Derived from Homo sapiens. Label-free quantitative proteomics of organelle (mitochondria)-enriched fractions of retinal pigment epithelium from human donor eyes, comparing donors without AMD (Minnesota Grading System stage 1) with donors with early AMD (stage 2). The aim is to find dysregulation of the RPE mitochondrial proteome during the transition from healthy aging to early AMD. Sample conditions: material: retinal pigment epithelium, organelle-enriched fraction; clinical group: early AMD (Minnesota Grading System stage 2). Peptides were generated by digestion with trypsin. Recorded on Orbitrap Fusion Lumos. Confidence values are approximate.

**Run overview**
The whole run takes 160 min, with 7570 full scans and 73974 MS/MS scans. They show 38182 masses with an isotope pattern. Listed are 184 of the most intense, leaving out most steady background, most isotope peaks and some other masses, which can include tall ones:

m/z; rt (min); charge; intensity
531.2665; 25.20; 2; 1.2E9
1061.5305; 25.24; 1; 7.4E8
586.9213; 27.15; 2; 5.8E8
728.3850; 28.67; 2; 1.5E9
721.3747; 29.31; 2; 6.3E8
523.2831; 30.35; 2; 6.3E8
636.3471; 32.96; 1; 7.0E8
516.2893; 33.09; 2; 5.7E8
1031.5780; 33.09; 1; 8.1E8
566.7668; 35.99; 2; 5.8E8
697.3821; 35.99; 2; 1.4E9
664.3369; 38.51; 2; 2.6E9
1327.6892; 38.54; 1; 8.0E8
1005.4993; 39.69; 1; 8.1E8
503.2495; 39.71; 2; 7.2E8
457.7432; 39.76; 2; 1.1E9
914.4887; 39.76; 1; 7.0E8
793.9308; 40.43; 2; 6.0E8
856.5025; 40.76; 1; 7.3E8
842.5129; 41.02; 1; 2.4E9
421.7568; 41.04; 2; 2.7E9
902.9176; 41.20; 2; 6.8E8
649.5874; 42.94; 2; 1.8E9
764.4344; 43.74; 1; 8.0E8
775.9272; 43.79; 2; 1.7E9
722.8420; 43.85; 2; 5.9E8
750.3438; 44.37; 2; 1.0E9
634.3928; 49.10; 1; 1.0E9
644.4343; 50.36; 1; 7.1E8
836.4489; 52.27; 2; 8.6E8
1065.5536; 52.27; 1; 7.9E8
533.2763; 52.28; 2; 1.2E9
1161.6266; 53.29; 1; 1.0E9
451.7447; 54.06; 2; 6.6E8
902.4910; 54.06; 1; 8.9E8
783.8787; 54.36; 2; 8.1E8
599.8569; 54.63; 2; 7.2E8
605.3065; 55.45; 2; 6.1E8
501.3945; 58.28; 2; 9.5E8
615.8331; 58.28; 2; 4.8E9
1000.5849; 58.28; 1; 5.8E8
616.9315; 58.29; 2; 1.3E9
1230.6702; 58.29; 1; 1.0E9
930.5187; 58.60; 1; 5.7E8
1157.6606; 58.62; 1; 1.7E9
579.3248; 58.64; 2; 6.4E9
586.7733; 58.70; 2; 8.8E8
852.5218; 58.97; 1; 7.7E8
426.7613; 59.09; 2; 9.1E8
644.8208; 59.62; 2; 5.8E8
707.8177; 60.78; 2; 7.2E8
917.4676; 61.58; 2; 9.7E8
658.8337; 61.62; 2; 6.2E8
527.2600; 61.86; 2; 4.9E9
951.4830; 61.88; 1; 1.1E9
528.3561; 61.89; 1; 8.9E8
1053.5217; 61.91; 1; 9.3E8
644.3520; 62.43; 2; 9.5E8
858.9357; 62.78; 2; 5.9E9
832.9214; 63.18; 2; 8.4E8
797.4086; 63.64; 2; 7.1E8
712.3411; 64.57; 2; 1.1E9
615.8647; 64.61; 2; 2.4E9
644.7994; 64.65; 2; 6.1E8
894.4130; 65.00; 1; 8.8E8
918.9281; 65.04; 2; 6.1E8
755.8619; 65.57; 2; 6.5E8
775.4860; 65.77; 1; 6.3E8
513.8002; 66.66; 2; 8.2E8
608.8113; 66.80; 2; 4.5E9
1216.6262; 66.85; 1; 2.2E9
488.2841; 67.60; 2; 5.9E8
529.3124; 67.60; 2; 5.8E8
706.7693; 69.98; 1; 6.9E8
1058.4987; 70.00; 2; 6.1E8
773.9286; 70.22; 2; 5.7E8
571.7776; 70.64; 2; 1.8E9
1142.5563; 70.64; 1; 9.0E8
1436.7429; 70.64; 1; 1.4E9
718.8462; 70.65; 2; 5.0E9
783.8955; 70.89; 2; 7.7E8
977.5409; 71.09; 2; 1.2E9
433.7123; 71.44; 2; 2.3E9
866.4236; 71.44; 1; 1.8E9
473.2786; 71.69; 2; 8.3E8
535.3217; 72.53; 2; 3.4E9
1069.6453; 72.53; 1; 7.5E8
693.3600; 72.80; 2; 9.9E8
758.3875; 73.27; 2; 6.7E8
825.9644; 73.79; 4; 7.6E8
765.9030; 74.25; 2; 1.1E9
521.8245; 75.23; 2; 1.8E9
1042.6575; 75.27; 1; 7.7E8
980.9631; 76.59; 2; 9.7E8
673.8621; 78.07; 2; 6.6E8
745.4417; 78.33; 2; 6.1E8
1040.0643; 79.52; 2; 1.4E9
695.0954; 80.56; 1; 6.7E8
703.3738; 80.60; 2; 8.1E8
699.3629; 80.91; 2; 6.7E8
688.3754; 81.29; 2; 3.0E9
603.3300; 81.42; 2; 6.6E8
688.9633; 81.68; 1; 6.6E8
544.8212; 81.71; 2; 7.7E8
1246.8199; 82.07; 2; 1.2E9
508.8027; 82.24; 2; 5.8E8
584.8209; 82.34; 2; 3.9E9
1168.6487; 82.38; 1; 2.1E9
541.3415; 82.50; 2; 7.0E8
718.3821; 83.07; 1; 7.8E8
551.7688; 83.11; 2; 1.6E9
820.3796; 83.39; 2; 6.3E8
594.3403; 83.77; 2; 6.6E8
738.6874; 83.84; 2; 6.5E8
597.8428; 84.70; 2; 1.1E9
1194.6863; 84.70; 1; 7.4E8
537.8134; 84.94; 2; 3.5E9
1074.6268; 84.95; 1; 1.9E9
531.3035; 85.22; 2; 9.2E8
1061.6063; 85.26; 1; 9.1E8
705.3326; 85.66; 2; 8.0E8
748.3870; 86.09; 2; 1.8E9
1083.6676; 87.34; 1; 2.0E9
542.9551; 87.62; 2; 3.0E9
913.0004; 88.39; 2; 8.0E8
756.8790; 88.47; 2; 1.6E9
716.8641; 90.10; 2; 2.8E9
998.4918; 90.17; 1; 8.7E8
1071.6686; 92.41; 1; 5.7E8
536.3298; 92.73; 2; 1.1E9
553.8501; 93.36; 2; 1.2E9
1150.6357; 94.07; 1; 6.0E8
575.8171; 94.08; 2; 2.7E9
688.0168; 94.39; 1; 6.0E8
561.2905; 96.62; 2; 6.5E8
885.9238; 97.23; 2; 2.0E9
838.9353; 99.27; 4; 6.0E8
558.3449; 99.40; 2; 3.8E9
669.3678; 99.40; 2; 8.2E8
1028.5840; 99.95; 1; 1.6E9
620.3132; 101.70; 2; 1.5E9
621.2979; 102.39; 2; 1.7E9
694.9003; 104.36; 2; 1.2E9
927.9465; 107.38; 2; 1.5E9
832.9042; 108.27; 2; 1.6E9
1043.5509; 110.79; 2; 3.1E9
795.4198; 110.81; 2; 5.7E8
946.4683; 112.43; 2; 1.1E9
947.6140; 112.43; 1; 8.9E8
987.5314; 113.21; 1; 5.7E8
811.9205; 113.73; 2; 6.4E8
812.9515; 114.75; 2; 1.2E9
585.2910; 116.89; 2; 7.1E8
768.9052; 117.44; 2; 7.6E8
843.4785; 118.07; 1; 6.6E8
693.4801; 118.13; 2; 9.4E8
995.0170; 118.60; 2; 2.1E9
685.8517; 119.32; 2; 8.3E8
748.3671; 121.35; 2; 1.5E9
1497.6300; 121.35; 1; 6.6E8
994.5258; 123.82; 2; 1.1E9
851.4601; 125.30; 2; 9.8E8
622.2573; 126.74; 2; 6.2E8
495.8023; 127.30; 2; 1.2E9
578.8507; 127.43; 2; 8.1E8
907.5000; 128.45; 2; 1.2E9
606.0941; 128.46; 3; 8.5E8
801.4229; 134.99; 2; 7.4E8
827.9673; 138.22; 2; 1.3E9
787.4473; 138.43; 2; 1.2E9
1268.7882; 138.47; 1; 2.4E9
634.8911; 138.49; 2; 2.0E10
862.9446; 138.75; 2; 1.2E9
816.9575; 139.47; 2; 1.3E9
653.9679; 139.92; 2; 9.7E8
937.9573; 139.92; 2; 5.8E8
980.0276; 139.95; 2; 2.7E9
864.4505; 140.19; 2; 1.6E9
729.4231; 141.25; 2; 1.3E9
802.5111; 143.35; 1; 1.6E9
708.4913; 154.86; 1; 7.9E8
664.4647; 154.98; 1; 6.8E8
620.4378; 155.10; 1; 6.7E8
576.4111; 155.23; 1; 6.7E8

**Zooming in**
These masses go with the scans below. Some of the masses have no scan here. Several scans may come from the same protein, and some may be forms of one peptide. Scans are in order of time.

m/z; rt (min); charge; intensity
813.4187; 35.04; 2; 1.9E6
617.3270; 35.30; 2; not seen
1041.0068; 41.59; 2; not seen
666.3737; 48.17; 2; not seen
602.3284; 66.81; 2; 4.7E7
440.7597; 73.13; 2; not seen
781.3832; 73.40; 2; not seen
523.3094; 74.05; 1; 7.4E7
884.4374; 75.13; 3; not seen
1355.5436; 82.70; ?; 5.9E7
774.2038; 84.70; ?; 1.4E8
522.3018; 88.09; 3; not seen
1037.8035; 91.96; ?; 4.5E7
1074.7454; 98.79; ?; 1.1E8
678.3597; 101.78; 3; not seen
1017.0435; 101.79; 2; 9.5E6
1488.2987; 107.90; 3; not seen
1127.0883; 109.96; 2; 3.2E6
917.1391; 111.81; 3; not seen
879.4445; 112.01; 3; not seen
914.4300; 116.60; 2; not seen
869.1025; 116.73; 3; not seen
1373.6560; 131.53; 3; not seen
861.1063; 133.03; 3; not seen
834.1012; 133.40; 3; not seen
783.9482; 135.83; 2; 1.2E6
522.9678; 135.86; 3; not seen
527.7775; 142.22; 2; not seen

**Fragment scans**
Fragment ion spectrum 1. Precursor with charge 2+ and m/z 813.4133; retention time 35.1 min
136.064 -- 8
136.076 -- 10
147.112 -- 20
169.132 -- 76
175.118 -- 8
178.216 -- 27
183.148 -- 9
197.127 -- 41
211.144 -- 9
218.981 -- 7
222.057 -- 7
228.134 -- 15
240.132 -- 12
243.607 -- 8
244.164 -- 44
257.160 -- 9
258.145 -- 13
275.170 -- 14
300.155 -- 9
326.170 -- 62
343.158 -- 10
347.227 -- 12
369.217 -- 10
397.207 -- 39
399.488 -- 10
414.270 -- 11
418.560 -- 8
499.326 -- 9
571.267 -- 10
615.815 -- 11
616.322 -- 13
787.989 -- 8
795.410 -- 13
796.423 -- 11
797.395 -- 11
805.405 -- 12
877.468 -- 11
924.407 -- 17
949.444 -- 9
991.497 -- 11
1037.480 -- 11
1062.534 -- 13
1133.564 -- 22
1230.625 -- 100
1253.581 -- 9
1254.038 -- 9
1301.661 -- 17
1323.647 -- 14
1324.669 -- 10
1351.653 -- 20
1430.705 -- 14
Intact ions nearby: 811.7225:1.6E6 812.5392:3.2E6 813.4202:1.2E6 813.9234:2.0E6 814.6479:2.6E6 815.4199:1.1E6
Annotated peaks: y1+ +K 147.112, y2+ +Q 275.170, y12+ 1230.625, y12++ 615.815, b9+ 924.407, b13+ 1351.653, y2-H2O+ 257.160, y2-NH3+ 258.145, int(EAAA) 343.158, y12++ M+1 616.322
Best hit: [Gln->pyro-Glu]-QRQEGEAAALNTVQK [high]
Source protein: Rootletin (CROCC, Q5TZA2)

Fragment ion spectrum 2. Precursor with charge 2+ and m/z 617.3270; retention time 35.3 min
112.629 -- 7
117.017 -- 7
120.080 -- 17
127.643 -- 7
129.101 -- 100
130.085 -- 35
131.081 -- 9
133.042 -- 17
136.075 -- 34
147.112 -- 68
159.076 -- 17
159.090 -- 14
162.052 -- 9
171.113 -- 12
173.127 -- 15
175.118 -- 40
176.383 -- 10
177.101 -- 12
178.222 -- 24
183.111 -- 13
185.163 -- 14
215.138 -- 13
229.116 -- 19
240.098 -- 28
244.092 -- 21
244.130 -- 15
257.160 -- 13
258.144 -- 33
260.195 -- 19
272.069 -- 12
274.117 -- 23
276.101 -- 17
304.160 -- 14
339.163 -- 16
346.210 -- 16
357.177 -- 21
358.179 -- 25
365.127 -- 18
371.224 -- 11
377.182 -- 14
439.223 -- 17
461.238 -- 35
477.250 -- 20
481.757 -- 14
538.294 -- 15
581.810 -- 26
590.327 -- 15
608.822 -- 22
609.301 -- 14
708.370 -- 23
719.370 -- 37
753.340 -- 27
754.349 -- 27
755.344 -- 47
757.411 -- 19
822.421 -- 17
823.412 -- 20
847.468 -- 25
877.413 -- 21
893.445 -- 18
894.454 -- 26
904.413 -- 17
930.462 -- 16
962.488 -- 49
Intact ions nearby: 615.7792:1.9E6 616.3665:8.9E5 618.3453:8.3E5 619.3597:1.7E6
Annotated peaks: y1+ +K 147.112, y3+ +AQ 346.210, y4+ +M 477.250, y5+ +L 590.327, y6+ +E 719.370, y7+ +K 847.468, y8+ +D 962.488, y8++ 481.757, y9++ +L 538.294, y10++ +S 581.810, b2+ +AS 159.076, b5++ +LDK 258.144, b7+ +EL 757.411, y1-H2O+ 129.101, y1-NH3+ 130.085, y2-H2O+ 257.160, a2+ 131.081, precursor-NH3++ 608.822
Best hit: ASLDKELMAQK [very high]
Source protein: Rootletin (CROCC, Q5TZA2)

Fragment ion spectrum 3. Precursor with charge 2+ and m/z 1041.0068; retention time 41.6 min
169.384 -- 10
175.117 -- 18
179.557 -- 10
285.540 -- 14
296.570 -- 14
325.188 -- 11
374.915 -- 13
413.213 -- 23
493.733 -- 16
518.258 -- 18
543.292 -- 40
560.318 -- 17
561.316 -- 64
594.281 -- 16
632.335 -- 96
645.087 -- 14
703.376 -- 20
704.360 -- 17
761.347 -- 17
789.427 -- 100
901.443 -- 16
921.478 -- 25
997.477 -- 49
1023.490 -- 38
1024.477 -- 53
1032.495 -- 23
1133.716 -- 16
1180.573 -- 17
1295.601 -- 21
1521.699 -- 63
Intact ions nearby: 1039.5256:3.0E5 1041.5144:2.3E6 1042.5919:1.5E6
Annotated peaks: y5+ 518.258, y7+ +GK 703.376, y9+ +AF 921.478, y11+ +C[Carbamidomethyl]V 1180.573, y12+ +D 1295.601, y14+ +PE 1521.699, y14++ 761.347, b5+ 560.318, b8+ +PED 901.443, b5-NH3+ 543.292, precursor-NH3++ 1032.495
Best hit: KVFANPEDC[Carbamidomethyl]VAFGKGENAK [high]
Source protein: Microsomal glutathione S-transferase 1 (MGST1, P10620)

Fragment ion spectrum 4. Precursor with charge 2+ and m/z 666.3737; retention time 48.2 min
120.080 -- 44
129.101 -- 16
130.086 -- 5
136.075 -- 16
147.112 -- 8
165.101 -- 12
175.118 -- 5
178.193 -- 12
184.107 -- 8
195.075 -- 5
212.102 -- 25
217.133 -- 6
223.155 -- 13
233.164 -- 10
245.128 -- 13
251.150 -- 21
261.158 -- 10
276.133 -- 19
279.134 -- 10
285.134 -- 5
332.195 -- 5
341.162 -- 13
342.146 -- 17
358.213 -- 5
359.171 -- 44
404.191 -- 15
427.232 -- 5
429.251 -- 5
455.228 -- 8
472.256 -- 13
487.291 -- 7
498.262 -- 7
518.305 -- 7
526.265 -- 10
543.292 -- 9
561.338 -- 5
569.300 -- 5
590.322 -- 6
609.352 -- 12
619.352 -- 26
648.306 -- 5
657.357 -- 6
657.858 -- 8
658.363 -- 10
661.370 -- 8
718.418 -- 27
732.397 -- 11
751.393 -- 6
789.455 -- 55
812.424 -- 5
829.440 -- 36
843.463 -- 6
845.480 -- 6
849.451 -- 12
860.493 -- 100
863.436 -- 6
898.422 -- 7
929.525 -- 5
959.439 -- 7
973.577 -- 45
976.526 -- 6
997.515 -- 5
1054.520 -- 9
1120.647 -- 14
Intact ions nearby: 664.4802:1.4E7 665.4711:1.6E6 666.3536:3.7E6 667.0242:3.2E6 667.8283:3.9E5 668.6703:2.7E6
Annotated peaks: y1+ +K 147.112, y4+ +TNR 518.305, y5+ +T 619.352, y6+ +V 718.418, y7+ +A 789.455, y8+ +A 860.493, y9+ +L 973.577, y9++ 487.291, y10+ +F 1120.647, y11++ +P 609.352, b2+ +NP 212.102, b3+ +F 359.171, b4+ +L 472.256, b5+ +A 543.292, y1-H2O+ 129.101, y1-NH3+ 130.086, y8-NH3+ 843.463, b2-NH3+ 195.075, b3-H2O+ 341.162, b3-NH3+ 342.146, b4-NH3+ 455.228, b5-NH3+ 526.265, a2+ 184.107, precursor-NH3++ 657.858, int(PF-CO) 217.133, int(FL-CO) 233.164, int(PF) 245.128, int(FL) 261.158, int(FLA) 332.195, int(PFL) 358.213, int(PFLA) 429.251, immonium F 120.080, precursor-NH3++ M+1 658.363
Best hit: NPFLAAVTTNRK [very high]
Source protein: NADPH--cytochrome P450 reductase (POR, P16435)

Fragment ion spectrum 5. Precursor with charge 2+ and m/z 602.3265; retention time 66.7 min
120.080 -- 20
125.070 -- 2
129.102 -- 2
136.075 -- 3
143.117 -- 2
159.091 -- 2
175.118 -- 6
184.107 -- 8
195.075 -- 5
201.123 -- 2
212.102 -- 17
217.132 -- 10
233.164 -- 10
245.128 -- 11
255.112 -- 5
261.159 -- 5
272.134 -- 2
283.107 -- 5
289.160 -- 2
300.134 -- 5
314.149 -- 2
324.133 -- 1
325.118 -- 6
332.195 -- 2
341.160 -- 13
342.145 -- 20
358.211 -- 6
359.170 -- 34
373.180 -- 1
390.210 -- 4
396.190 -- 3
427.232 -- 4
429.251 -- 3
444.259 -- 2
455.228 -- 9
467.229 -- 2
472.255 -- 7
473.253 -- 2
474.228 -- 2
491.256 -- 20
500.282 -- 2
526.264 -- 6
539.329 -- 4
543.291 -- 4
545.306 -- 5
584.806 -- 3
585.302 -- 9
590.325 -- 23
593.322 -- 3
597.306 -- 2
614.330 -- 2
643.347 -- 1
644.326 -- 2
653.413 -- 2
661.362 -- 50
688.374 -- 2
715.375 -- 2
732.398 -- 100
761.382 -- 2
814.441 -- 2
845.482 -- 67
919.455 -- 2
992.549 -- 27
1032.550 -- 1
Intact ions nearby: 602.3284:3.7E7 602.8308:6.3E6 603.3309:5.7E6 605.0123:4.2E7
Compared with scan 4, this peptide measures about 128.09 Da lighter. Shared peaks include that scan's b2+, b3+, b4+ and b5+. Shifted by that mass: that scan's y4+ to 390.210 (y3+ here), y5+ to 491.256 (y4+ here), y6+ to 590.325 (y5+ here), y7+ to 661.362 (y6+ here), y8+ to 732.398 (y7+ here).
Annotated peaks: y1+ +R 175.118, y2+ +N 289.160, y3+ +T 390.210, y4+ +T 491.256, y5+ +V 590.325, y6+ +A 661.362, y7+ +A 732.398, y8+ +L 845.482, y9+ +F 992.549, y10++ +P 545.306, b2+ +NP 212.102, b3+ +F 359.170, b4+ +L 472.255, b5+ +A 543.291, b6+ +A 614.330, b8+ +VT 814.441, y2-NH3+ 272.134, y3-NH3+ 373.180, y4-NH3+ 474.228, y6-H2O+ 643.347, y7-NH3+ 715.375, b2-NH3+ 195.075, b3-H2O+ 341.160, b3-NH3+ 342.145, b4-NH3+ 455.228, b5-NH3+ 526.264, b6-NH3+ 597.306, a2+ 184.107, a4+ 444.259, precursor-H2O++ 593.322, int(VT) 201.123, int(PF-CO) 217.132, int(FL-CO) 233.164, int(PF) 245.128, int(FL) 261.159, int(FLA) 332.195, int(PFL) 358.211, int(PFLA) 429.251, int(PFLAA) 500.282, immonium F 120.080
Best hit: NPFLAAVTTNR [very high]
Source protein: NADPH--cytochrome P450 reductase (POR, P16435)

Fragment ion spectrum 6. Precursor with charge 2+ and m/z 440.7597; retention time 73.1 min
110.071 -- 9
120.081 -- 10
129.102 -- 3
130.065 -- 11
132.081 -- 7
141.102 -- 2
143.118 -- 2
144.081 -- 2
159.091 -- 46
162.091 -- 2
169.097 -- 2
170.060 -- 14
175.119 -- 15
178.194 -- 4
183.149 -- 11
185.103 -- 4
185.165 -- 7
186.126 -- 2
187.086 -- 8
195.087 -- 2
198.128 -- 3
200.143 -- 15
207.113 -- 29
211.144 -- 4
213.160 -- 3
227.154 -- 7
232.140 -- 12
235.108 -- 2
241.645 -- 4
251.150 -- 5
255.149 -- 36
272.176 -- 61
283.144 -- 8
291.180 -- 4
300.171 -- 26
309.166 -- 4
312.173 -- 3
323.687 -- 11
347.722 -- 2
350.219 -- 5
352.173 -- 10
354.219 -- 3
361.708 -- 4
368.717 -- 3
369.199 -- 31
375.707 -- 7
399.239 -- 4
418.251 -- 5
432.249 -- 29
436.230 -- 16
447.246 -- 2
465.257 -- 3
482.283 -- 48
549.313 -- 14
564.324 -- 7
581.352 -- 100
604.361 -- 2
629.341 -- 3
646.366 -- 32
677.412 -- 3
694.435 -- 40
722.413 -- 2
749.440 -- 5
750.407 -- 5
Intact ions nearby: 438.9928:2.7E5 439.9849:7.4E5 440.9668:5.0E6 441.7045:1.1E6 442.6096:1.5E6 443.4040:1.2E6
Annotated peaks: y1+ +R 175.119, y2+ +G 232.140, y3+ +H 369.199, y4+ +I 482.283, y4++ 241.645, y5+ +V 581.352, y5++ 291.180, y6+ +L 694.435, y6++ 347.722, b2+ +WL 300.171, b3+ +V 399.239, y3-NH3+ 352.173, y4-NH3+ 465.257, y5-NH3+ 564.324, y6-NH3+ 677.412, a2+ 272.176, precursor-NH3++ 432.249, int(LV-CO) 185.165, int(HG) 195.087, int(LV) 213.160, int(IH) 251.150, int(VIH) 350.219, immonium H 110.071, immonium W 159.091
Best hit: WLVIHGR [very high]
Source protein: Cytochrome b5 type B (CYB5B, O43169)

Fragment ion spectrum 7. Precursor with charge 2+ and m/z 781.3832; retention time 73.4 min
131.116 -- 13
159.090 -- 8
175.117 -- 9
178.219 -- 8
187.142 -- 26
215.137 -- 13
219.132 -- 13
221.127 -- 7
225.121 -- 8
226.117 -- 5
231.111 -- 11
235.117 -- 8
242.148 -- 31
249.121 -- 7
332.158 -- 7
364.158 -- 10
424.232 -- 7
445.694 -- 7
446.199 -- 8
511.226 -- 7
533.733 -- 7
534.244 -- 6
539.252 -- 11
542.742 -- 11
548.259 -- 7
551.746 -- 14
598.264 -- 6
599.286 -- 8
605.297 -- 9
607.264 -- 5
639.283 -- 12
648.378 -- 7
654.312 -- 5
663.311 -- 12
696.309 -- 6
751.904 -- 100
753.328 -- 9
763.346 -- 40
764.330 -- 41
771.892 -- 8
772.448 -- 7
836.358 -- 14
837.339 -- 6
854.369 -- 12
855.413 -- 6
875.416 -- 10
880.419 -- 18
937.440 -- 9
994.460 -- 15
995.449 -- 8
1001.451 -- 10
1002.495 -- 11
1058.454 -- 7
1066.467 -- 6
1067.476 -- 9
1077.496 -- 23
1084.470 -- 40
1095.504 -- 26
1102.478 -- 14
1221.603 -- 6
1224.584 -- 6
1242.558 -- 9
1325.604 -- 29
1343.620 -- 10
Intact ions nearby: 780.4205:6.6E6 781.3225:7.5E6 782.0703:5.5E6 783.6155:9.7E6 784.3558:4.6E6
Annotated peaks: y2+ +IS 219.132, b2+ +LQ 242.148, b5+ +PHE 605.297, b7+ +FQ 880.419, b8+ +G 937.440, b9+ +G 994.460, b10+ +T 1095.504, b10++ 548.259, b12+ +FT 1343.620, b2-NH3+ 225.121, b10-H2O+ 1077.496, b10-H2O++ 539.252, b12-H2O+ 1325.604, b12-H2O++ 663.311, int(PHE) 364.158, int(PHEF) 511.226, int(PHEFQ) 639.283
Best hit: LQPHEFQGGTFTIS [very high]
Source protein: Dihydrolipoyllysine-residue acetyltransferase component of pyruvate dehydrogenase complex, mitochondrial (DLAT, P10515)

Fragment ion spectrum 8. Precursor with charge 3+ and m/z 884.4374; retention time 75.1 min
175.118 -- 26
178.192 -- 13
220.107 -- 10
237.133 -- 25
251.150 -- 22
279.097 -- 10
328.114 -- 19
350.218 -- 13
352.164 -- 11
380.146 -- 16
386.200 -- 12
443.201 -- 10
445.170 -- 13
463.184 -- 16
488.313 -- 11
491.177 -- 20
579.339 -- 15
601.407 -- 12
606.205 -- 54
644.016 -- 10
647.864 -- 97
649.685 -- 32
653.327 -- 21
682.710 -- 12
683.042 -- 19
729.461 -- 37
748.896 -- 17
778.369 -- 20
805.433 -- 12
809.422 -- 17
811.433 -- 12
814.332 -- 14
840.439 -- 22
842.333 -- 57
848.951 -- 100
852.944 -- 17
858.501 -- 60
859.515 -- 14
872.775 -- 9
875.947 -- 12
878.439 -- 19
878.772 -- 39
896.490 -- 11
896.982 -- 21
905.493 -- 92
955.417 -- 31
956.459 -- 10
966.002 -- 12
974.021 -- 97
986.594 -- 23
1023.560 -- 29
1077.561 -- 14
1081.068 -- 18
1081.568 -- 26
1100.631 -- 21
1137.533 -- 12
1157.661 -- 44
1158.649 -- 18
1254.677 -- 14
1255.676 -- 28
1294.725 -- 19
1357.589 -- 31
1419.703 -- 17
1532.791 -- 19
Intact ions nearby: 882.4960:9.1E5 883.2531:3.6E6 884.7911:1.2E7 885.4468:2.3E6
Annotated peaks: y1+ +R 175.118, y4+ +TVI 488.313, y5+ +L 601.407, y6+ +Q 729.461, y7+ +E 858.501, y8+ +K 986.594, y9+ +N 1100.631, y10+ +G 1157.661, y10++ 579.339, y11+ +H 1294.725, y11++ 647.864, y13++ +SD 748.896, y14++ +L 805.433, y15++ +S 848.951, y16++ +L 905.493, y17++ +H 974.021, y18++ +V 1023.560, y19++ +D 1081.068, b3+ +[Gln->pyro-Glu]-QDT 328.114, b4+ +Y 491.177, b5+ +D 606.205, b7+ +VH 842.333, b8+ +L 955.417, b12+ 1357.589, y15-NH3++ 840.439, y16-H2O++ 896.490, y16-NH3++ 896.982, b10-H2O+ 1137.533, a4+ 463.184, a7+ 814.332, precursor-H2O+++ 878.439, precursor-NH3+++ 878.772, int(VH) 237.133, int(HL) 251.150, int(YD) 279.097, int(VHL) 350.218, int(DVH) 352.164, int(DTY) 380.146, int(KEQ) 386.200, y19++ M+1 1081.568
Best hit: [Gln->pyro-Glu]-QDTYDVHLSLSDHGNKEQLTVIR [very high]
Source protein: Cadherin-3 (CDH3, P22223)

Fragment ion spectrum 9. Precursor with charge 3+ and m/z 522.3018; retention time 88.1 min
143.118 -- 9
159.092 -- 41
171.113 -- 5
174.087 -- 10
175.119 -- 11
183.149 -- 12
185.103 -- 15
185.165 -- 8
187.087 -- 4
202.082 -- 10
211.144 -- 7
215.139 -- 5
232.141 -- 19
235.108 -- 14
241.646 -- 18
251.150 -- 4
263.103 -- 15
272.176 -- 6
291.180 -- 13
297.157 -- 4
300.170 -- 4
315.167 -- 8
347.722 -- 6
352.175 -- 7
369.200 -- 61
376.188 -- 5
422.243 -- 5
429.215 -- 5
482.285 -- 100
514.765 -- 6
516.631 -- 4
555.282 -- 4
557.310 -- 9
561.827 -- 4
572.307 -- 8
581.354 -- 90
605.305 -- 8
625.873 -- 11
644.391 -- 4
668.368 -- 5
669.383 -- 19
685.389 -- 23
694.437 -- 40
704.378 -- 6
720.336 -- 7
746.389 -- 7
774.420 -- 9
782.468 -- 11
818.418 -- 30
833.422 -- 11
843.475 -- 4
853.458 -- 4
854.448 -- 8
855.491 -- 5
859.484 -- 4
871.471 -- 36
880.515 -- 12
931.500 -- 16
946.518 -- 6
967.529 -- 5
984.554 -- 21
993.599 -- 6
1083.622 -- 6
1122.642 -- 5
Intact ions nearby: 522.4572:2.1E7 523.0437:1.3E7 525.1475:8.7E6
Against scan 6, the neutral mass is about 684.38 Da heavier. Recurring here: scan 6's y2+, y3+, y4+, y4++, y5+, y5++, y6+ and y6++. Moved by the same mass: scan 6's b2+ to 984.554 (b8+ here), b3+ to 1083.622 (b9+ here).
Annotated peaks: y1+ +R 175.119, y2+ +G 232.141, y3+ +H 369.200, y3++ 185.103, y4+ +I 482.285, y4++ 241.646, y5+ +V 581.354, y5++ 291.180, y6+ +L 694.437, y6++ 347.722, y7+ +W 880.515, y8+ +L 993.599, y9+ +E 1122.642, y9++ 561.827, y10++ +K 625.873, b2+ +NS 202.082, b3+ +L 315.167, b5+ +KE 572.307, b6+ +L 685.389, b7+ +W 871.471, b8+ +L 984.554, b9+ +V 1083.622, y3-NH3+ 352.175, b3-H2O+ 297.157, b5-NH3+ 555.282, b6-NH3+ 668.368, b7-H2O+ 853.458, b7-NH3+ 854.448, b8-NH3+ 967.529, a2+ 174.087, a7+ 843.475, precursor-NH3+++ 516.631, int(IH) 251.150, int(LW-CO) 272.176, int(LW) 300.170, int(ELW) 429.215, int(KELW) 557.310, immonium W 159.092
Best hit: NSLKELWLVIHGR [very high]
Source protein: Cytochrome b5 type B (CYB5B, O43169)

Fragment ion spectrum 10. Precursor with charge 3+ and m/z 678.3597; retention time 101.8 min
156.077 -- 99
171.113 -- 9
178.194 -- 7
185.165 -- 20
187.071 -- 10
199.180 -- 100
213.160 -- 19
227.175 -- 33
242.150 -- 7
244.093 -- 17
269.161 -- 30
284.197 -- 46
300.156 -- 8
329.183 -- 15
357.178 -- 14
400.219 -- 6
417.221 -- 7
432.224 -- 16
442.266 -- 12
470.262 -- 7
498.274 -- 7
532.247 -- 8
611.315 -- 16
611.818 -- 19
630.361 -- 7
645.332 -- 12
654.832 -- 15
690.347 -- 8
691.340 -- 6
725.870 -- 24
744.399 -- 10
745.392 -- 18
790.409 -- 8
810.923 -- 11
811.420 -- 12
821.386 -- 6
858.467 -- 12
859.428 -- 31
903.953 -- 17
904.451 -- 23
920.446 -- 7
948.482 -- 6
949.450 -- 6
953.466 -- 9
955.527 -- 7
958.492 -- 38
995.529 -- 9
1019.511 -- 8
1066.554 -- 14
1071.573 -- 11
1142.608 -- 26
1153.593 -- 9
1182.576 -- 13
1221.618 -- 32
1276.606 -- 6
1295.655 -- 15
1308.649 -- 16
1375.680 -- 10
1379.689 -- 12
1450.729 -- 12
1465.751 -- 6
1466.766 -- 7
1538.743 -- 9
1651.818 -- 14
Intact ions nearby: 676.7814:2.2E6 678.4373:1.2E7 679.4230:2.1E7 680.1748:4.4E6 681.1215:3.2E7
Annotated peaks: y1+ +H 156.077, y2+ +L 269.161, y3+ +Y 432.224, y5+ +VV 630.361, y6+ +D 745.392, y7+ +I 858.467, y8+ +H 995.529, y8++ 498.274, y10+ +PE 1221.618, y10++ 611.315, y11+ +S 1308.649, y11++ 654.832, y12+ +A 1379.689, y12++ 690.347, y13+ +A 1450.729, y13++ 725.870, y15++ +GI 810.923, y17++ +GE 903.953, b2+ +IL 227.175, b3+ +G 284.197, b5+ +EG 470.262, a2+ 199.180, a5+ 442.266, int(LG) 171.113, int(GE) 187.071, int(GIA) 242.150, int(GEG) 244.093, int(LGE) 300.156, int(LGEG) 357.178, int(PEHIDV) 691.340, y10++ M+1 611.818, y15++ M+1 811.420, y17++ M+1 904.451
Best hit: ILGEGIAASPEHIDVVYLH [very high]
Source protein: Peroxisomal bifunctional enzyme (EHHADH, Q08426)

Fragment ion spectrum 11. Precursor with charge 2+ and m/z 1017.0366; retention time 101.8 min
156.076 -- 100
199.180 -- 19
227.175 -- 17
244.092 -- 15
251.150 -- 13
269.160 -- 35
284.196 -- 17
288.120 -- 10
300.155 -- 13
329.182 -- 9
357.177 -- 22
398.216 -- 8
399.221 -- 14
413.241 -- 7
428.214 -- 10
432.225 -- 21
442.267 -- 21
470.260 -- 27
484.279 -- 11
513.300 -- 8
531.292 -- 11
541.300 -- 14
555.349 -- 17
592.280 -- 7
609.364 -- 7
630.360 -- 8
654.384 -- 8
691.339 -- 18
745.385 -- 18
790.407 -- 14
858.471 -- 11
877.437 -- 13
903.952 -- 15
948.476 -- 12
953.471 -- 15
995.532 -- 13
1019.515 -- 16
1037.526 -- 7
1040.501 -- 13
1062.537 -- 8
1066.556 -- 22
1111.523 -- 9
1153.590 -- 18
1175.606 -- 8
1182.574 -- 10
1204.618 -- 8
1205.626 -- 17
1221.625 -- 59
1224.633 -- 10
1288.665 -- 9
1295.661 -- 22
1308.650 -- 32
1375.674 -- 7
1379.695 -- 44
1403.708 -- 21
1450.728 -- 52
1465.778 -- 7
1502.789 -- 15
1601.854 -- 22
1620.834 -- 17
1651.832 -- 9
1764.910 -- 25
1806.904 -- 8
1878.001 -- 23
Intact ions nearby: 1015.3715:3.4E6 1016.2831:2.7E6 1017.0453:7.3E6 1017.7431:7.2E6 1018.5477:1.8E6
Same neutral mass as scan 10, in a different charge state and at about the same time. Recurring here: that scan's y6+, y7+, y8+, y10+, y11+, y12+, y13+ and y17++.
Annotated peaks: y1+ +H 156.076, y2+ +L 269.160, y3+ +Y 432.225, y4+ +V 531.292, y5+ +V 630.360, y6+ +D 745.385, y7+ +I 858.471, y8+ +H 995.532, y10+ +PE 1221.625, y11+ +S 1308.650, y12+ +A 1379.695, y13+ +A 1450.728, y15+ +GI 1620.834, y17+ +GE 1806.904, y17++ 903.952, b2+ +IL 227.175, b3+ +G 284.196, b4+ +E 413.241, b5+ +G 470.260, b7+ +IA 654.384, b12+ 1175.606, b14+ +ID 1403.708, b15+ +V 1502.789, b16+ +V 1601.854, b17+ +Y 1764.910, b18+ +L 1878.001, y2-H2O+ 251.150, a2+ 199.180, a5+ 442.267, int(GEG) 244.092, int(LGE) 300.155, int(LGEG) 357.177, int(PEHIDV) 691.339
Best hit: ILGEGIAASPEHIDVVYLH [very high]
Source protein: Peroxisomal bifunctional enzyme (EHHADH, Q08426)

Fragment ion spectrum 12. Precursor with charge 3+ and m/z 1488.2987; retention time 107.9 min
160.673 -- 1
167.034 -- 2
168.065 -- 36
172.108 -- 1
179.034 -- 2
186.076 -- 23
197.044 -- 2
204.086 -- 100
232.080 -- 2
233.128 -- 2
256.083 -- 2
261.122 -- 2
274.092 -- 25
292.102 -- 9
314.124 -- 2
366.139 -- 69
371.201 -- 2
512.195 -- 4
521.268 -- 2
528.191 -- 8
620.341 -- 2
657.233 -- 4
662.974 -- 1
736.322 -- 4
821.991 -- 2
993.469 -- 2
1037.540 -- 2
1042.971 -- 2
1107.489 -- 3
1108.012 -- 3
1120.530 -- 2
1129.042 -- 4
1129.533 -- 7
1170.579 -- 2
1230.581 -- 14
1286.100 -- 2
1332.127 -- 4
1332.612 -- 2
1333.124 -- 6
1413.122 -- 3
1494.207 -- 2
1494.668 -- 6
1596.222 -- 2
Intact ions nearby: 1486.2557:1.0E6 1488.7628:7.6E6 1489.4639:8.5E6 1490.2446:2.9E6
Annotated peaks: y3+ +HSK 371.201, y6+ +SYD 736.322, y9+ +GSL 993.469, y10+ +N 1107.489, b5+ 620.341, ox HexNAc-2H2O 168.065, ox HexNAc-H2O 186.076, ox HexNAc 204.086, ox NeuAc-H2O 274.092, ox NeuAc 292.102, ox HexHexNAc 366.139, ox HexHexNAcFuc 512.195, ox Hex2HexNAc 528.191, ox HexHexNAcNeuAc 657.233, Y0++ 1129.042, Y1++ 1230.581, Y2++ 1332.127, int(PY-CO) 233.128, int(PY) 261.122
Best hit: VFPYISVMVNNGSLSYDHSK carrying about 2206 Da of N-glycan of unsettled composition [high]
Source protein: Vesicular integral-membrane protein VIP36 (LMAN2, Q12907)

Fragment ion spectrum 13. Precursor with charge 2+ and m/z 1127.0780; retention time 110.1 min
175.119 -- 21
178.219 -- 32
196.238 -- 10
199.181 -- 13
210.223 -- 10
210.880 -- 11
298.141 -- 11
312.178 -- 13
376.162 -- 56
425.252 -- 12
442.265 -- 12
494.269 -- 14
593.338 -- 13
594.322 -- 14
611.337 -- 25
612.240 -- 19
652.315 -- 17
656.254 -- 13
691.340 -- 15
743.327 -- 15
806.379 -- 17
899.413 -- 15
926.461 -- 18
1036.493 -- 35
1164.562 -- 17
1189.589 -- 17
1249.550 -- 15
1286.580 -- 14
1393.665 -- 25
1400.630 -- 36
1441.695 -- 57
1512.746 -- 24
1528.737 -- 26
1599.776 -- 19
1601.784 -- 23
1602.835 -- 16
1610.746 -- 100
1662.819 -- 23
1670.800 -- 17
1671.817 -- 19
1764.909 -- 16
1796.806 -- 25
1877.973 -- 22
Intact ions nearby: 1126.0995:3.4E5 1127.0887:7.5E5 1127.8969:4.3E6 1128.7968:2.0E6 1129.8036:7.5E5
Relative to scan 11, this peptide measures about 220.08 Da heavier. Recurring here: scan 11's b17+ and b18+. Shifted by that mass: that scan's y1+ to 376.162 (y3+ here), y3+ to 652.315 (y5+ here), y10+ to 1441.695 (y12+ here), y11+ to 1528.737 (y13+ here), y12+ to 1599.776 (y14+ here).
Annotated peaks: y3+ +HGY 376.162, y5+ +YL 652.315, y12+ 1441.695, y13+ +S 1528.737, y14+ +A 1599.776, y15+ +A 1670.800, b17+ 1764.909, b18+ +L 1877.973, a2+ 199.181, int(PEHIDV) 691.340, y15+ M+1 1671.817
Best hit: ILGEGIAASPEHIDVVYLHGY [high]
Source protein: Peroxisomal bifunctional enzyme (EHHADH, Q08426)

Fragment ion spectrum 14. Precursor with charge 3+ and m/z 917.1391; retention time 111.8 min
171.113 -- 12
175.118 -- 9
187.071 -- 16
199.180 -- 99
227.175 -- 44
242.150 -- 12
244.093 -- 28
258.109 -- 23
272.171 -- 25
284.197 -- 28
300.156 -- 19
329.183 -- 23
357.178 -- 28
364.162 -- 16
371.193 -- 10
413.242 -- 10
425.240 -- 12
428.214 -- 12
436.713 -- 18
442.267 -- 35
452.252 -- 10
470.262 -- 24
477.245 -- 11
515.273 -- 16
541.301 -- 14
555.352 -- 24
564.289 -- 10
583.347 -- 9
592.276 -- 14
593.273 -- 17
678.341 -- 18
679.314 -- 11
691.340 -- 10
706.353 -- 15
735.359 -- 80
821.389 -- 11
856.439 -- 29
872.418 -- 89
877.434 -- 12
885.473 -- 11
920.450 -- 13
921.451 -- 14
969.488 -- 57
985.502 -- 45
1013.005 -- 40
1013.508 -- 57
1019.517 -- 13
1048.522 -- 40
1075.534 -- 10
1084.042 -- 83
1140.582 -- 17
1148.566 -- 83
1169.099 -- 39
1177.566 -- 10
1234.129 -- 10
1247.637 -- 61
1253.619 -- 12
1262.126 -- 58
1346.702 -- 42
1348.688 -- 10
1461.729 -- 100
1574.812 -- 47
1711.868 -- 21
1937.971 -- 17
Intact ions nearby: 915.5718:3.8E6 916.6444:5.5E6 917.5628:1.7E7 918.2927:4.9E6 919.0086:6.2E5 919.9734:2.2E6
Compared with scan 13, this peptide measures about 496.25 Da heavier. Shifted by that mass: that scan's y3+ to 872.418 (y7+ here), y5+ to 1148.566 (y9+ here), y12+ to 1937.971 (y16+ here).
Annotated peaks: y1+ +R 175.118, y2+ +P 272.171, y4+ +GW 515.273, y5+ +Y 678.341, y6+ +G 735.359, y7+ +H 872.418, y7++ 436.713, y8+ +L 985.502, y9+ +Y 1148.566, y10+ +V 1247.637, y11+ +V 1346.702, y12+ +D 1461.729, y13+ +I 1574.812, y14+ +H 1711.868, y14++ 856.439, y16+ +PE 1937.971, y16++ 969.488, y17++ +S 1013.005, y18++ +A 1048.522, y19++ +A 1084.042, y20++ +I 1140.582, y21++ +G 1169.099, y23++ +GE 1262.126, b2+ +IL 227.175, b3+ +G 284.197, b4+ +E 413.242, b5+ +G 470.262, b6+ +I 583.347, y19-NH3++ 1075.534, y23-NH3++ 1253.619, b5-H2O+ 452.252, a2+ 199.180, a5+ 442.267, a6+ 555.352, int(LG) 171.113, int(GE) 187.071, int(GIA) 242.150, int(GEG) 244.093, int(LGE) 300.156, int(LGEG) 357.178, int(PEH) 364.162, int(EGIA) 371.193, int(PEHI) 477.245, int(PEHID) 592.276, int(PEHIDV) 691.340, y17++ M+1 1013.508
Best hit: ILGEGIAASPEHIDVVYLHGYGWPR [very high]
Source protein: Peroxisomal bifunctional enzyme (EHHADH, Q08426)

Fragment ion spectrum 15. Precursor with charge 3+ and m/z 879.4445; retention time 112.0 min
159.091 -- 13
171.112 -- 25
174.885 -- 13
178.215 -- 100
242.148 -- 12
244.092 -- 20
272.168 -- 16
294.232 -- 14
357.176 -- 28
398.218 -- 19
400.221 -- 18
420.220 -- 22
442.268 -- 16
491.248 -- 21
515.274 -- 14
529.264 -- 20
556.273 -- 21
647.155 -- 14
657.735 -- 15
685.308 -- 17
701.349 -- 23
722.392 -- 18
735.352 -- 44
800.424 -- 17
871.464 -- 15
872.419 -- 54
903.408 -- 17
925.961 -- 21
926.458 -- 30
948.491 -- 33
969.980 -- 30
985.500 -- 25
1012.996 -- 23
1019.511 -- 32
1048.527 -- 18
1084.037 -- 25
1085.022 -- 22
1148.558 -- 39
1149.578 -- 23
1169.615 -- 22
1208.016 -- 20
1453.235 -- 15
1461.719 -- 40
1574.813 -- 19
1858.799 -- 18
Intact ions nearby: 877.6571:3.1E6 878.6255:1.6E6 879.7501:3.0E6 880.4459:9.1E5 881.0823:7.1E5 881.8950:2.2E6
Compared with scan 14, the neutral mass is about 113.08 Da lighter. The peaks in common include scan 14's y7+, y8+, y9+, y12+, y13+, y17++, y18++ and y19++. Shifted by that mass: that scan's b3+ to 171.112 (b2+ here), b5+ to 357.176 (b4+ here).
Annotated peaks: y2+ +PR 272.168, y4+ +GW 515.274, y6+ +GY 735.352, y7+ +H 872.419, y8+ +L 985.500, y9+ +Y 1148.558, y12+ +DVV 1461.719, y13+ +I 1574.813, y17++ 1012.996, y18++ +A 1048.527, y19++ +A 1084.037, b2+ +LG 171.112, b4+ +EG 357.176, int(GIA) 242.148, int(GEG) 244.092, immonium W 159.091
Best hit: LGEGIAASPEHIDVVYLHGYGWPR [very high]
Source protein: Peroxisomal bifunctional enzyme (EHHADH, Q08426)

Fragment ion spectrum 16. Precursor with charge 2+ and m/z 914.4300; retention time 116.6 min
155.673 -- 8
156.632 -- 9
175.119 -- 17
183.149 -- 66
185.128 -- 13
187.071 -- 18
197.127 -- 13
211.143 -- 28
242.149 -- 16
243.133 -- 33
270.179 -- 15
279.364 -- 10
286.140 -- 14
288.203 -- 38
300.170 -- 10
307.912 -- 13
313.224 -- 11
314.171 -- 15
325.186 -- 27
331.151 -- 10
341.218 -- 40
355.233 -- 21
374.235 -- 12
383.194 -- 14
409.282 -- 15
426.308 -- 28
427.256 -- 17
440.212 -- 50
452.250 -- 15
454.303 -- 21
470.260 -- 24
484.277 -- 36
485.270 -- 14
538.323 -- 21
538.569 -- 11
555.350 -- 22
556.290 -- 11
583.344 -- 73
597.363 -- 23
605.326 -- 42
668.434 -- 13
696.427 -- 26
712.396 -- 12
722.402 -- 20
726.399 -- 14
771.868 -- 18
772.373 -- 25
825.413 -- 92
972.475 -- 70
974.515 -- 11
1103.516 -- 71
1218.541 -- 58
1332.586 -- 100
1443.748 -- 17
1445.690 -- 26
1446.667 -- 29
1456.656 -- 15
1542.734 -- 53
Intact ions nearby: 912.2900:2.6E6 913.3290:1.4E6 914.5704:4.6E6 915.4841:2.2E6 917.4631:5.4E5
Annotated peaks: y1+ +R 175.119, y2+ +L 288.203, y5+ +STE 605.326, y7+ +GY 825.413, y8+ +F 972.475, y9+ +M 1103.516, y10+ +D 1218.541, y11+ +N 1332.586, y12+ +L 1445.690, y13+ +P 1542.734, y13++ 771.868, b2+ +AD 187.071, b3+ +V 286.140, b4+ +P 383.194, int(PL-CO) 183.149, int(VP) 197.127, int(PL) 211.143, int(EL) 243.133, int(PLN) 325.186, int(PLND) 440.212, y13++ M+1 772.373
Best hit: ADVPLNDMFGYSTELR [very high]
Source protein: Elongation factor G, mitochondrial (GFM1, Q96RP9)

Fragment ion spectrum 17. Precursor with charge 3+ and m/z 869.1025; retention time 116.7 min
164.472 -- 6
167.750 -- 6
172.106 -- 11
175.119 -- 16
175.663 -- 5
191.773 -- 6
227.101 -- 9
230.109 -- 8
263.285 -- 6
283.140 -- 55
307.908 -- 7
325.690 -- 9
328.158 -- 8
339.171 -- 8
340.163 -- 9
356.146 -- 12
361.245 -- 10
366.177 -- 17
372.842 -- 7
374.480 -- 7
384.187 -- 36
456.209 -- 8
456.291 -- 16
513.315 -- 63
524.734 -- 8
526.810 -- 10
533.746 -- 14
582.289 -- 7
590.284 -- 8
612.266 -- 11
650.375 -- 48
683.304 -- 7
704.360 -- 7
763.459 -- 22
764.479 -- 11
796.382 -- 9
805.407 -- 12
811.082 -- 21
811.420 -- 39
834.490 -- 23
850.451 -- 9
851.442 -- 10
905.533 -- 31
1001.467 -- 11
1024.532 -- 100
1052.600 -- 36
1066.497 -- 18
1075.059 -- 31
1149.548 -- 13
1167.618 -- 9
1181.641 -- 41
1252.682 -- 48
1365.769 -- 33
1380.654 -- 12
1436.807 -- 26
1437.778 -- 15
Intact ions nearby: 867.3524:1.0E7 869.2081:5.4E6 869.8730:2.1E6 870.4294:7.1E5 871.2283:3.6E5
Annotated peaks: y1+ +R 175.119, y4+ +PAL 456.291, y5+ +G 513.315, y6+ +H 650.375, y6++ 325.690, y7+ +L 763.459, y8+ +A 834.490, y9+ +A 905.533, y10+ +F 1052.600, y10++ 526.810, y11+ +E 1181.641, y12+ +A 1252.682, y13+ +L 1365.769, y14+ +A 1436.807, y20++ 1024.532, y21++ +T 1075.059, y24+++ +PGQ 811.082, b22-H2O++ 1066.497, int(PGQ) 283.140, int(PEE) 356.146, int(PGQT) 384.187, int(QTPE) 456.209, int(PEEGAQ) 612.266, y24+++ M+1 811.420
Best hit: SSPGQTPEEGAQALAEFAALHGPALR [very high]
Source protein: Tubulin--tyrosine ligase-like protein 12 (TTLL12, Q14166)

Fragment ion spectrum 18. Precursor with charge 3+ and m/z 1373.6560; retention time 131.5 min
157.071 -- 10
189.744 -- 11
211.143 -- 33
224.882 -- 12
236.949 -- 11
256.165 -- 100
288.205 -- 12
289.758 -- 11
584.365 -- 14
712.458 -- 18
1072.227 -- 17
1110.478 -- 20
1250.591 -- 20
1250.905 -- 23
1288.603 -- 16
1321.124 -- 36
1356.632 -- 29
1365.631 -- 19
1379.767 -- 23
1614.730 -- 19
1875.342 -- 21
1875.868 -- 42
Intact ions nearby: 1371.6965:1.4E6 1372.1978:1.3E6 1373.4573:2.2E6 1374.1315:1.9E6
Annotated peaks: y5+ 584.365, y6+ +K 712.458, y24++ 1321.124, y35++ 1875.342, b3+ +AAL 256.165
Best hit: AALIPGGLSDGQFYSPPESEAGSEEAEEKQDSEKPLLEL isolated at M+1 [low]
Source protein: STARD3 N-terminal-like protein (STARD3NL, O95772), if the peptide is right

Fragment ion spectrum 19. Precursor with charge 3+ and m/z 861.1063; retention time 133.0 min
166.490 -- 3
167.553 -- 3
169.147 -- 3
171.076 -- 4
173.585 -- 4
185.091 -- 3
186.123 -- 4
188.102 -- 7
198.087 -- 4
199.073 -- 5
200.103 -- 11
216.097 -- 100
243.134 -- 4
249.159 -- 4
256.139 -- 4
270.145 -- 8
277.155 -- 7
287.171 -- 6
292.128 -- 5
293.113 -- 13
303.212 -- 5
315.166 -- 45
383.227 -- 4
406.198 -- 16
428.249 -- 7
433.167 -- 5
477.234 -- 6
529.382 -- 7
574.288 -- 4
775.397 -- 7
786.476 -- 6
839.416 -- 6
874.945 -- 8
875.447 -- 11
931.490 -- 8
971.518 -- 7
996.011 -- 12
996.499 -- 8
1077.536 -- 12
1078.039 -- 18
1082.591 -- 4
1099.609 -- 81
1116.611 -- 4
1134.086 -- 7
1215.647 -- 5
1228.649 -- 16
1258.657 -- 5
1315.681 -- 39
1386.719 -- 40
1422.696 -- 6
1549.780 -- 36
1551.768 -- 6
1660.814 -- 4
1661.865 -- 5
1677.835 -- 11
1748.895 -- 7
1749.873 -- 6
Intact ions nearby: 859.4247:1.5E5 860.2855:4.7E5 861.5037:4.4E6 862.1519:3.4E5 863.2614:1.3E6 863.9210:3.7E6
Annotated peaks: y2+ +RK 303.212, y4+ +LL 529.382, y6+ +QE 786.476, y9+ +PSE 1099.609, y10+ +E 1228.649, y11+ +S 1315.681, y12+ +A 1386.719, y13+ +Y 1549.780, y13++ 775.397, y14+ +Q 1677.835, y14++ 839.416, y15+ +A 1748.895, y15++ 874.945, y16++ +L 931.490, y17++ +E 996.011, y18++ +Y 1077.536, y19++ +L 1134.086, b2+ +TN 216.097, b3+ +V 315.166, b4+ +L 428.249, y9-NH3+ 1082.591, y14-NH3+ 1660.814, b2-H2O+ 198.087, b2-NH3+ 199.073, b5-NH3+ 574.288, a2+ 188.102, a3+ 287.171, int(PS) 185.091, int(AQ) 200.103, int(EL) 243.134, int(LY-CO) 249.159, int(LY) 277.155, int(QY) 292.128, int(YE) 293.113, int(LYE) 406.198, int(YELA) 477.234, y15++ M+1 875.447, y18++ M+1 1078.039
Best hit: TNVLYELAQYASEPSEQELLRK [very high]
Source protein: NADPH--cytochrome P450 reductase (POR, P16435)

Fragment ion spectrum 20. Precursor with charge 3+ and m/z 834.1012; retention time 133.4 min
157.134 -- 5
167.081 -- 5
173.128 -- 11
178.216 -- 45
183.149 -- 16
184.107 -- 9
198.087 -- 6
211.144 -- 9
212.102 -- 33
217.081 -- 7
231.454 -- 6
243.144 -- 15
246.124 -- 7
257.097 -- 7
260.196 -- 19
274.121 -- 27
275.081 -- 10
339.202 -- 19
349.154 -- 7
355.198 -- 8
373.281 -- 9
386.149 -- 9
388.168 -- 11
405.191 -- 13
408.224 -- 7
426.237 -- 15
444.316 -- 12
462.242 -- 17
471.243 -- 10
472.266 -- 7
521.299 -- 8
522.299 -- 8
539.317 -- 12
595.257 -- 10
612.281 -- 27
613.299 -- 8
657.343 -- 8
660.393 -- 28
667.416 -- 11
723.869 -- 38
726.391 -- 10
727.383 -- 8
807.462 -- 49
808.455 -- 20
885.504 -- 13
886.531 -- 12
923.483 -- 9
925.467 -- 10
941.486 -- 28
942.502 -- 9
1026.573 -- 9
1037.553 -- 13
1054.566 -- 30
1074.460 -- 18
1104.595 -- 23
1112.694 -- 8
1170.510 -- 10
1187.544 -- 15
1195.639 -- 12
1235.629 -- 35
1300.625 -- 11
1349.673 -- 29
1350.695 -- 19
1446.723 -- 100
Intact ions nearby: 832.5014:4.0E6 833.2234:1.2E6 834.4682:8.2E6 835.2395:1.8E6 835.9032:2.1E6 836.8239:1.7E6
Annotated peaks: y2+ +LK 260.196, y3+ +L 373.281, y4+ +A 444.316, y6+ +SE 660.393, y7+ +F 807.462, y10+ +D[Dehydrated]SI 1104.595, y11+ +M 1235.629, y12+ +N 1349.673, y13+ +P 1446.723, y13++ 723.869, b2+ +LC[Carbamidomethyl] 274.121, b3+ +N 388.168, b6+ +KPI 726.391, b8+ +QS 941.486, b8++ 471.243, b9+ +L 1054.566, b8-H2O+ 923.483, b8-H2O++ 462.242, b9-NH3+ 1037.553, a2+ 246.124, a9+ 1026.573, int(PI-CO) 183.149, int(PN-CO) 184.107, int(PI) 211.144, int(PN) 212.102, int(SE) 217.081, int(NK) 243.144, int(C[Carbamidomethyl]N) 275.081, int(PIQ) 339.202, int(PIQS) 426.237, int(PIQSL) 539.317
Best hit: LC[Carbamidomethyl]NKPIQSLPNMD[Dehydrated]SIFSEALLK [moderate] / LC[Carbamidomethyl]NKPIQSLPNMDS[Dehydrated]IFSEALLK [very low]
Same sequence; the site is what is uncertain.
Source protein: Peroxisomal bifunctional enzyme (EHHADH, Q08426)

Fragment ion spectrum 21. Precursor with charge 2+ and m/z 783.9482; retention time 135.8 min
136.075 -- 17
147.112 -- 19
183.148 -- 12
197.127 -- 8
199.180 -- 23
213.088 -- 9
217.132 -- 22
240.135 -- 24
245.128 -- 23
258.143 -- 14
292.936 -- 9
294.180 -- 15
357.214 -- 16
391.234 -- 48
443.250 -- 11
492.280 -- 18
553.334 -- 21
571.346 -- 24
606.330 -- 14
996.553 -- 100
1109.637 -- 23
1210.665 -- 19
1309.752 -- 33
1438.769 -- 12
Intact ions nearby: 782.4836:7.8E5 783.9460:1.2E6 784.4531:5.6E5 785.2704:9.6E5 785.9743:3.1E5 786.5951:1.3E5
Annotated peaks: y1+ +K 147.112, y2+ +F 294.180, y3+ +P 391.234, y4+ +T 492.280, y8+ 996.553, y9+ +L 1109.637, y11+ +VT 1309.752, b2+ +KE 258.143, b3+ +V 357.214, b5+ +TL 571.346, b2-H2O+ 240.135, b5-H2O+ 553.334, int(PF-CO) 217.132, int(PF) 245.128, int(EVTL) 443.250, int(PFLFT) 606.330
Best hit: KEVTLPFLFTPFK [very high]
Source protein: GPI ethanolamine phosphate transferase 1 (PIGN, O95427)

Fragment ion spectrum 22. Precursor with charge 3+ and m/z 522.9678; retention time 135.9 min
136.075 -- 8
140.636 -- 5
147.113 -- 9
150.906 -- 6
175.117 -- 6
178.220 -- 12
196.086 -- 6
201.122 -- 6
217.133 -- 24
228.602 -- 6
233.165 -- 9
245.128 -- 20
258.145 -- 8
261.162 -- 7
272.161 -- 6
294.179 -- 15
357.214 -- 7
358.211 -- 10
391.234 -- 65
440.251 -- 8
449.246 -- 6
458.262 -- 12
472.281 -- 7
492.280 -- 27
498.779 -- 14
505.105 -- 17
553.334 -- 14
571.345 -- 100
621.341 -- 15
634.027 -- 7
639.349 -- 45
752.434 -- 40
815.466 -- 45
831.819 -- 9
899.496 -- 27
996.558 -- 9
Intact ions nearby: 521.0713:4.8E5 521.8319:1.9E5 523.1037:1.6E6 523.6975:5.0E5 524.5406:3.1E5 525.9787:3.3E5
The same neutral mass as scan 21, at another charge and at about the same time. Shared peaks include that scan's b2+, b3+, b5+, y1+, y2+, y3+, y4+ and y8+.
Annotated peaks: y1+ +K 147.113, y2+ +F 294.179, y3+ +P 391.234, y4+ +T 492.280, y5+ +F 639.349, y6+ +L 752.434, y7+ +F 899.496, y8+ +P 996.558, y8++ 498.779, b2+ +KE 258.145, b3+ +V 357.214, b4+ +T 458.262, b5+ +L 571.345, b7+ +PF 815.466, y5-H2O+ 621.341, b4-H2O+ 440.251, b5-H2O+ 553.334, int(VT) 201.122, int(PF-CO) 217.133, int(FL-CO) 233.165, int(PF) 245.128, int(FL) 261.162, int(LPF) 358.211
Best hit: KEVTLPFLFTPFK [very high]
Source protein: GPI ethanolamine phosphate transferase 1 (PIGN, O95427)

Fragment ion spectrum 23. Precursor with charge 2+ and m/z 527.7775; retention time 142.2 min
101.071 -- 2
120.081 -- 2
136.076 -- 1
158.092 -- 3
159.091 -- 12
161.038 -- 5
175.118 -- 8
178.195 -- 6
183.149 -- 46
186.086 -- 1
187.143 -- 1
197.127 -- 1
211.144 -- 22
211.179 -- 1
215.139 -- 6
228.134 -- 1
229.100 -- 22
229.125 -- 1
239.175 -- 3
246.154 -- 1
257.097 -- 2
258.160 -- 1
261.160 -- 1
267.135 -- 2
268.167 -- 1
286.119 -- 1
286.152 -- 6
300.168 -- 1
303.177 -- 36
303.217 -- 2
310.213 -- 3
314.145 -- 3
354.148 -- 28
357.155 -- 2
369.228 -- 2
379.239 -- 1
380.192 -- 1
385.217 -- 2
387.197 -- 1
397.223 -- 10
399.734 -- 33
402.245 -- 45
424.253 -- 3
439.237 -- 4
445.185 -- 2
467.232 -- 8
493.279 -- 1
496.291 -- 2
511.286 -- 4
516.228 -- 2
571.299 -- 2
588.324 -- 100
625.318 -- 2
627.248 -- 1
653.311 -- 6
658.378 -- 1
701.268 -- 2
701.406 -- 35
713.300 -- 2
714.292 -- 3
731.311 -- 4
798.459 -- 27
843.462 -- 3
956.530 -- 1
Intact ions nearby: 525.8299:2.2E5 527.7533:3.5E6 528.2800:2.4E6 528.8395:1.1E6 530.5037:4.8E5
Annotated peaks: y1+ +R 175.118, y2+ +A 246.154, y3+ +G 303.177, y4+ +V 402.245, y5+ +W 588.324, y6+ +L 701.406, y7+ +P 798.459, y7++ 399.734, b2+ +C[Pyro-carbamidomethyl]I 257.097, b3+ +P 354.148, b4+ +L 467.232, b5+ +W 653.311, y1-NH3+ 158.092, y3-NH3+ 286.152, y4-NH3+ 385.217, y5-NH3+ 571.299, a2+ 229.100, a4+ 439.237, a5+ 625.318, int(IP-CO) 183.149, int(IP) 211.144, int(VGA) 228.134, int(LW) 300.168, int(PLW) 397.223, int(PLWV) 496.291, immonium W 159.091
Best hit: C[Pyro-carbamidomethyl]IPLWVGAR [moderate]
Source protein: BOS complex subunit TMEM147 (TMEM147, Q9BVK8), if the peptide is right

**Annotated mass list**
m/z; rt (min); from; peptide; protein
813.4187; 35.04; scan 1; [Gln->pyro-Glu]-QRQEGEAAALNTVQK; CROCC
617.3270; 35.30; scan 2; ASLDKELMAQK; CROCC
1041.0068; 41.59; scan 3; KVFANPEDC[Carbamidomethyl]VAFGKGENAK; MGST1
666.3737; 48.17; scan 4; NPFLAAVTTNRK; POR
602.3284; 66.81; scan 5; NPFLAAVTTNR; POR
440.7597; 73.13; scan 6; WLVIHGR; CYB5B
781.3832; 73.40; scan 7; LQPHEFQGGTFTIS; DLAT
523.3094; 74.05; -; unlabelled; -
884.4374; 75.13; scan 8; [Gln->pyro-Glu]-QDTYDVHLSLSDHGNKEQLTVIR; CDH3
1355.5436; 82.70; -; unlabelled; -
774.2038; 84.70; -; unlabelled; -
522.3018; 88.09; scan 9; NSLKELWLVIHGR; CYB5B
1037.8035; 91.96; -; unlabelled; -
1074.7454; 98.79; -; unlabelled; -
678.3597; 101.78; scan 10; ILGEGIAASPEHIDVVYLH; EHHADH
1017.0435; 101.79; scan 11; ILGEGIAASPEHIDVVYLH; EHHADH
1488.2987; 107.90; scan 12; VFPYISVMVNNGSLSYDHSK carrying about 2206 Da of N-glycan of unsettled composition; LMAN2
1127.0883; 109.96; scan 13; ILGEGIAASPEHIDVVYLHGY; EHHADH
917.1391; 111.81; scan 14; ILGEGIAASPEHIDVVYLHGYGWPR; EHHADH
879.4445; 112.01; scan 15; LGEGIAASPEHIDVVYLHGYGWPR; EHHADH
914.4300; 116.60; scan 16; ADVPLNDMFGYSTELR; GFM1
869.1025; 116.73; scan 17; SSPGQTPEEGAQALAEFAALHGPALR; TTLL12
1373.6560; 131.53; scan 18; AALIPGGLSDGQFYSPPESEAGSEEAEEKQDSEKPLLEL isolated at M+1 (uncertain); STARD3NL, if the peptide is right
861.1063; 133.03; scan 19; TNVLYELAQYASEPSEQELLRK; POR
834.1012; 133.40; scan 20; LC[Carbamidomethyl]NKPIQSLPNMD[Dehydrated]SIFSEALLK (site uncertain); EHHADH
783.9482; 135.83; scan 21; KEVTLPFLFTPFK; PIGN
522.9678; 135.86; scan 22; KEVTLPFLFTPFK; PIGN
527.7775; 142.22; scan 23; C[Pyro-carbamidomethyl]IPLWVGAR (uncertain); TMEM147, if the peptide is right

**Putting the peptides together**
- Scans 1 and 2: 2 peptides of Rootletin (CROCC, Q5TZA2). These scans cover residues 962-972 and 1821-1835 of its 2017 residues.
- Scans 4, 5 and 19: 3 peptides of NADPH--cytochrome P450 reductase (POR, P16435). These scans cover residues 280-291 and 383-404 of its 677 residues.
- Scans 6 and 9: 2 peptides of Cytochrome b5 type B (CYB5B, O43169). These scans cover residues 36-48 of its 150 residues.
- Scans 10, 11, 13, 14, 15 and 20: 5 peptides of Peroxisomal bifunctional enzyme (EHHADH, Q08426). These scans cover residues 198-219 and 634-658 of its 723 residues.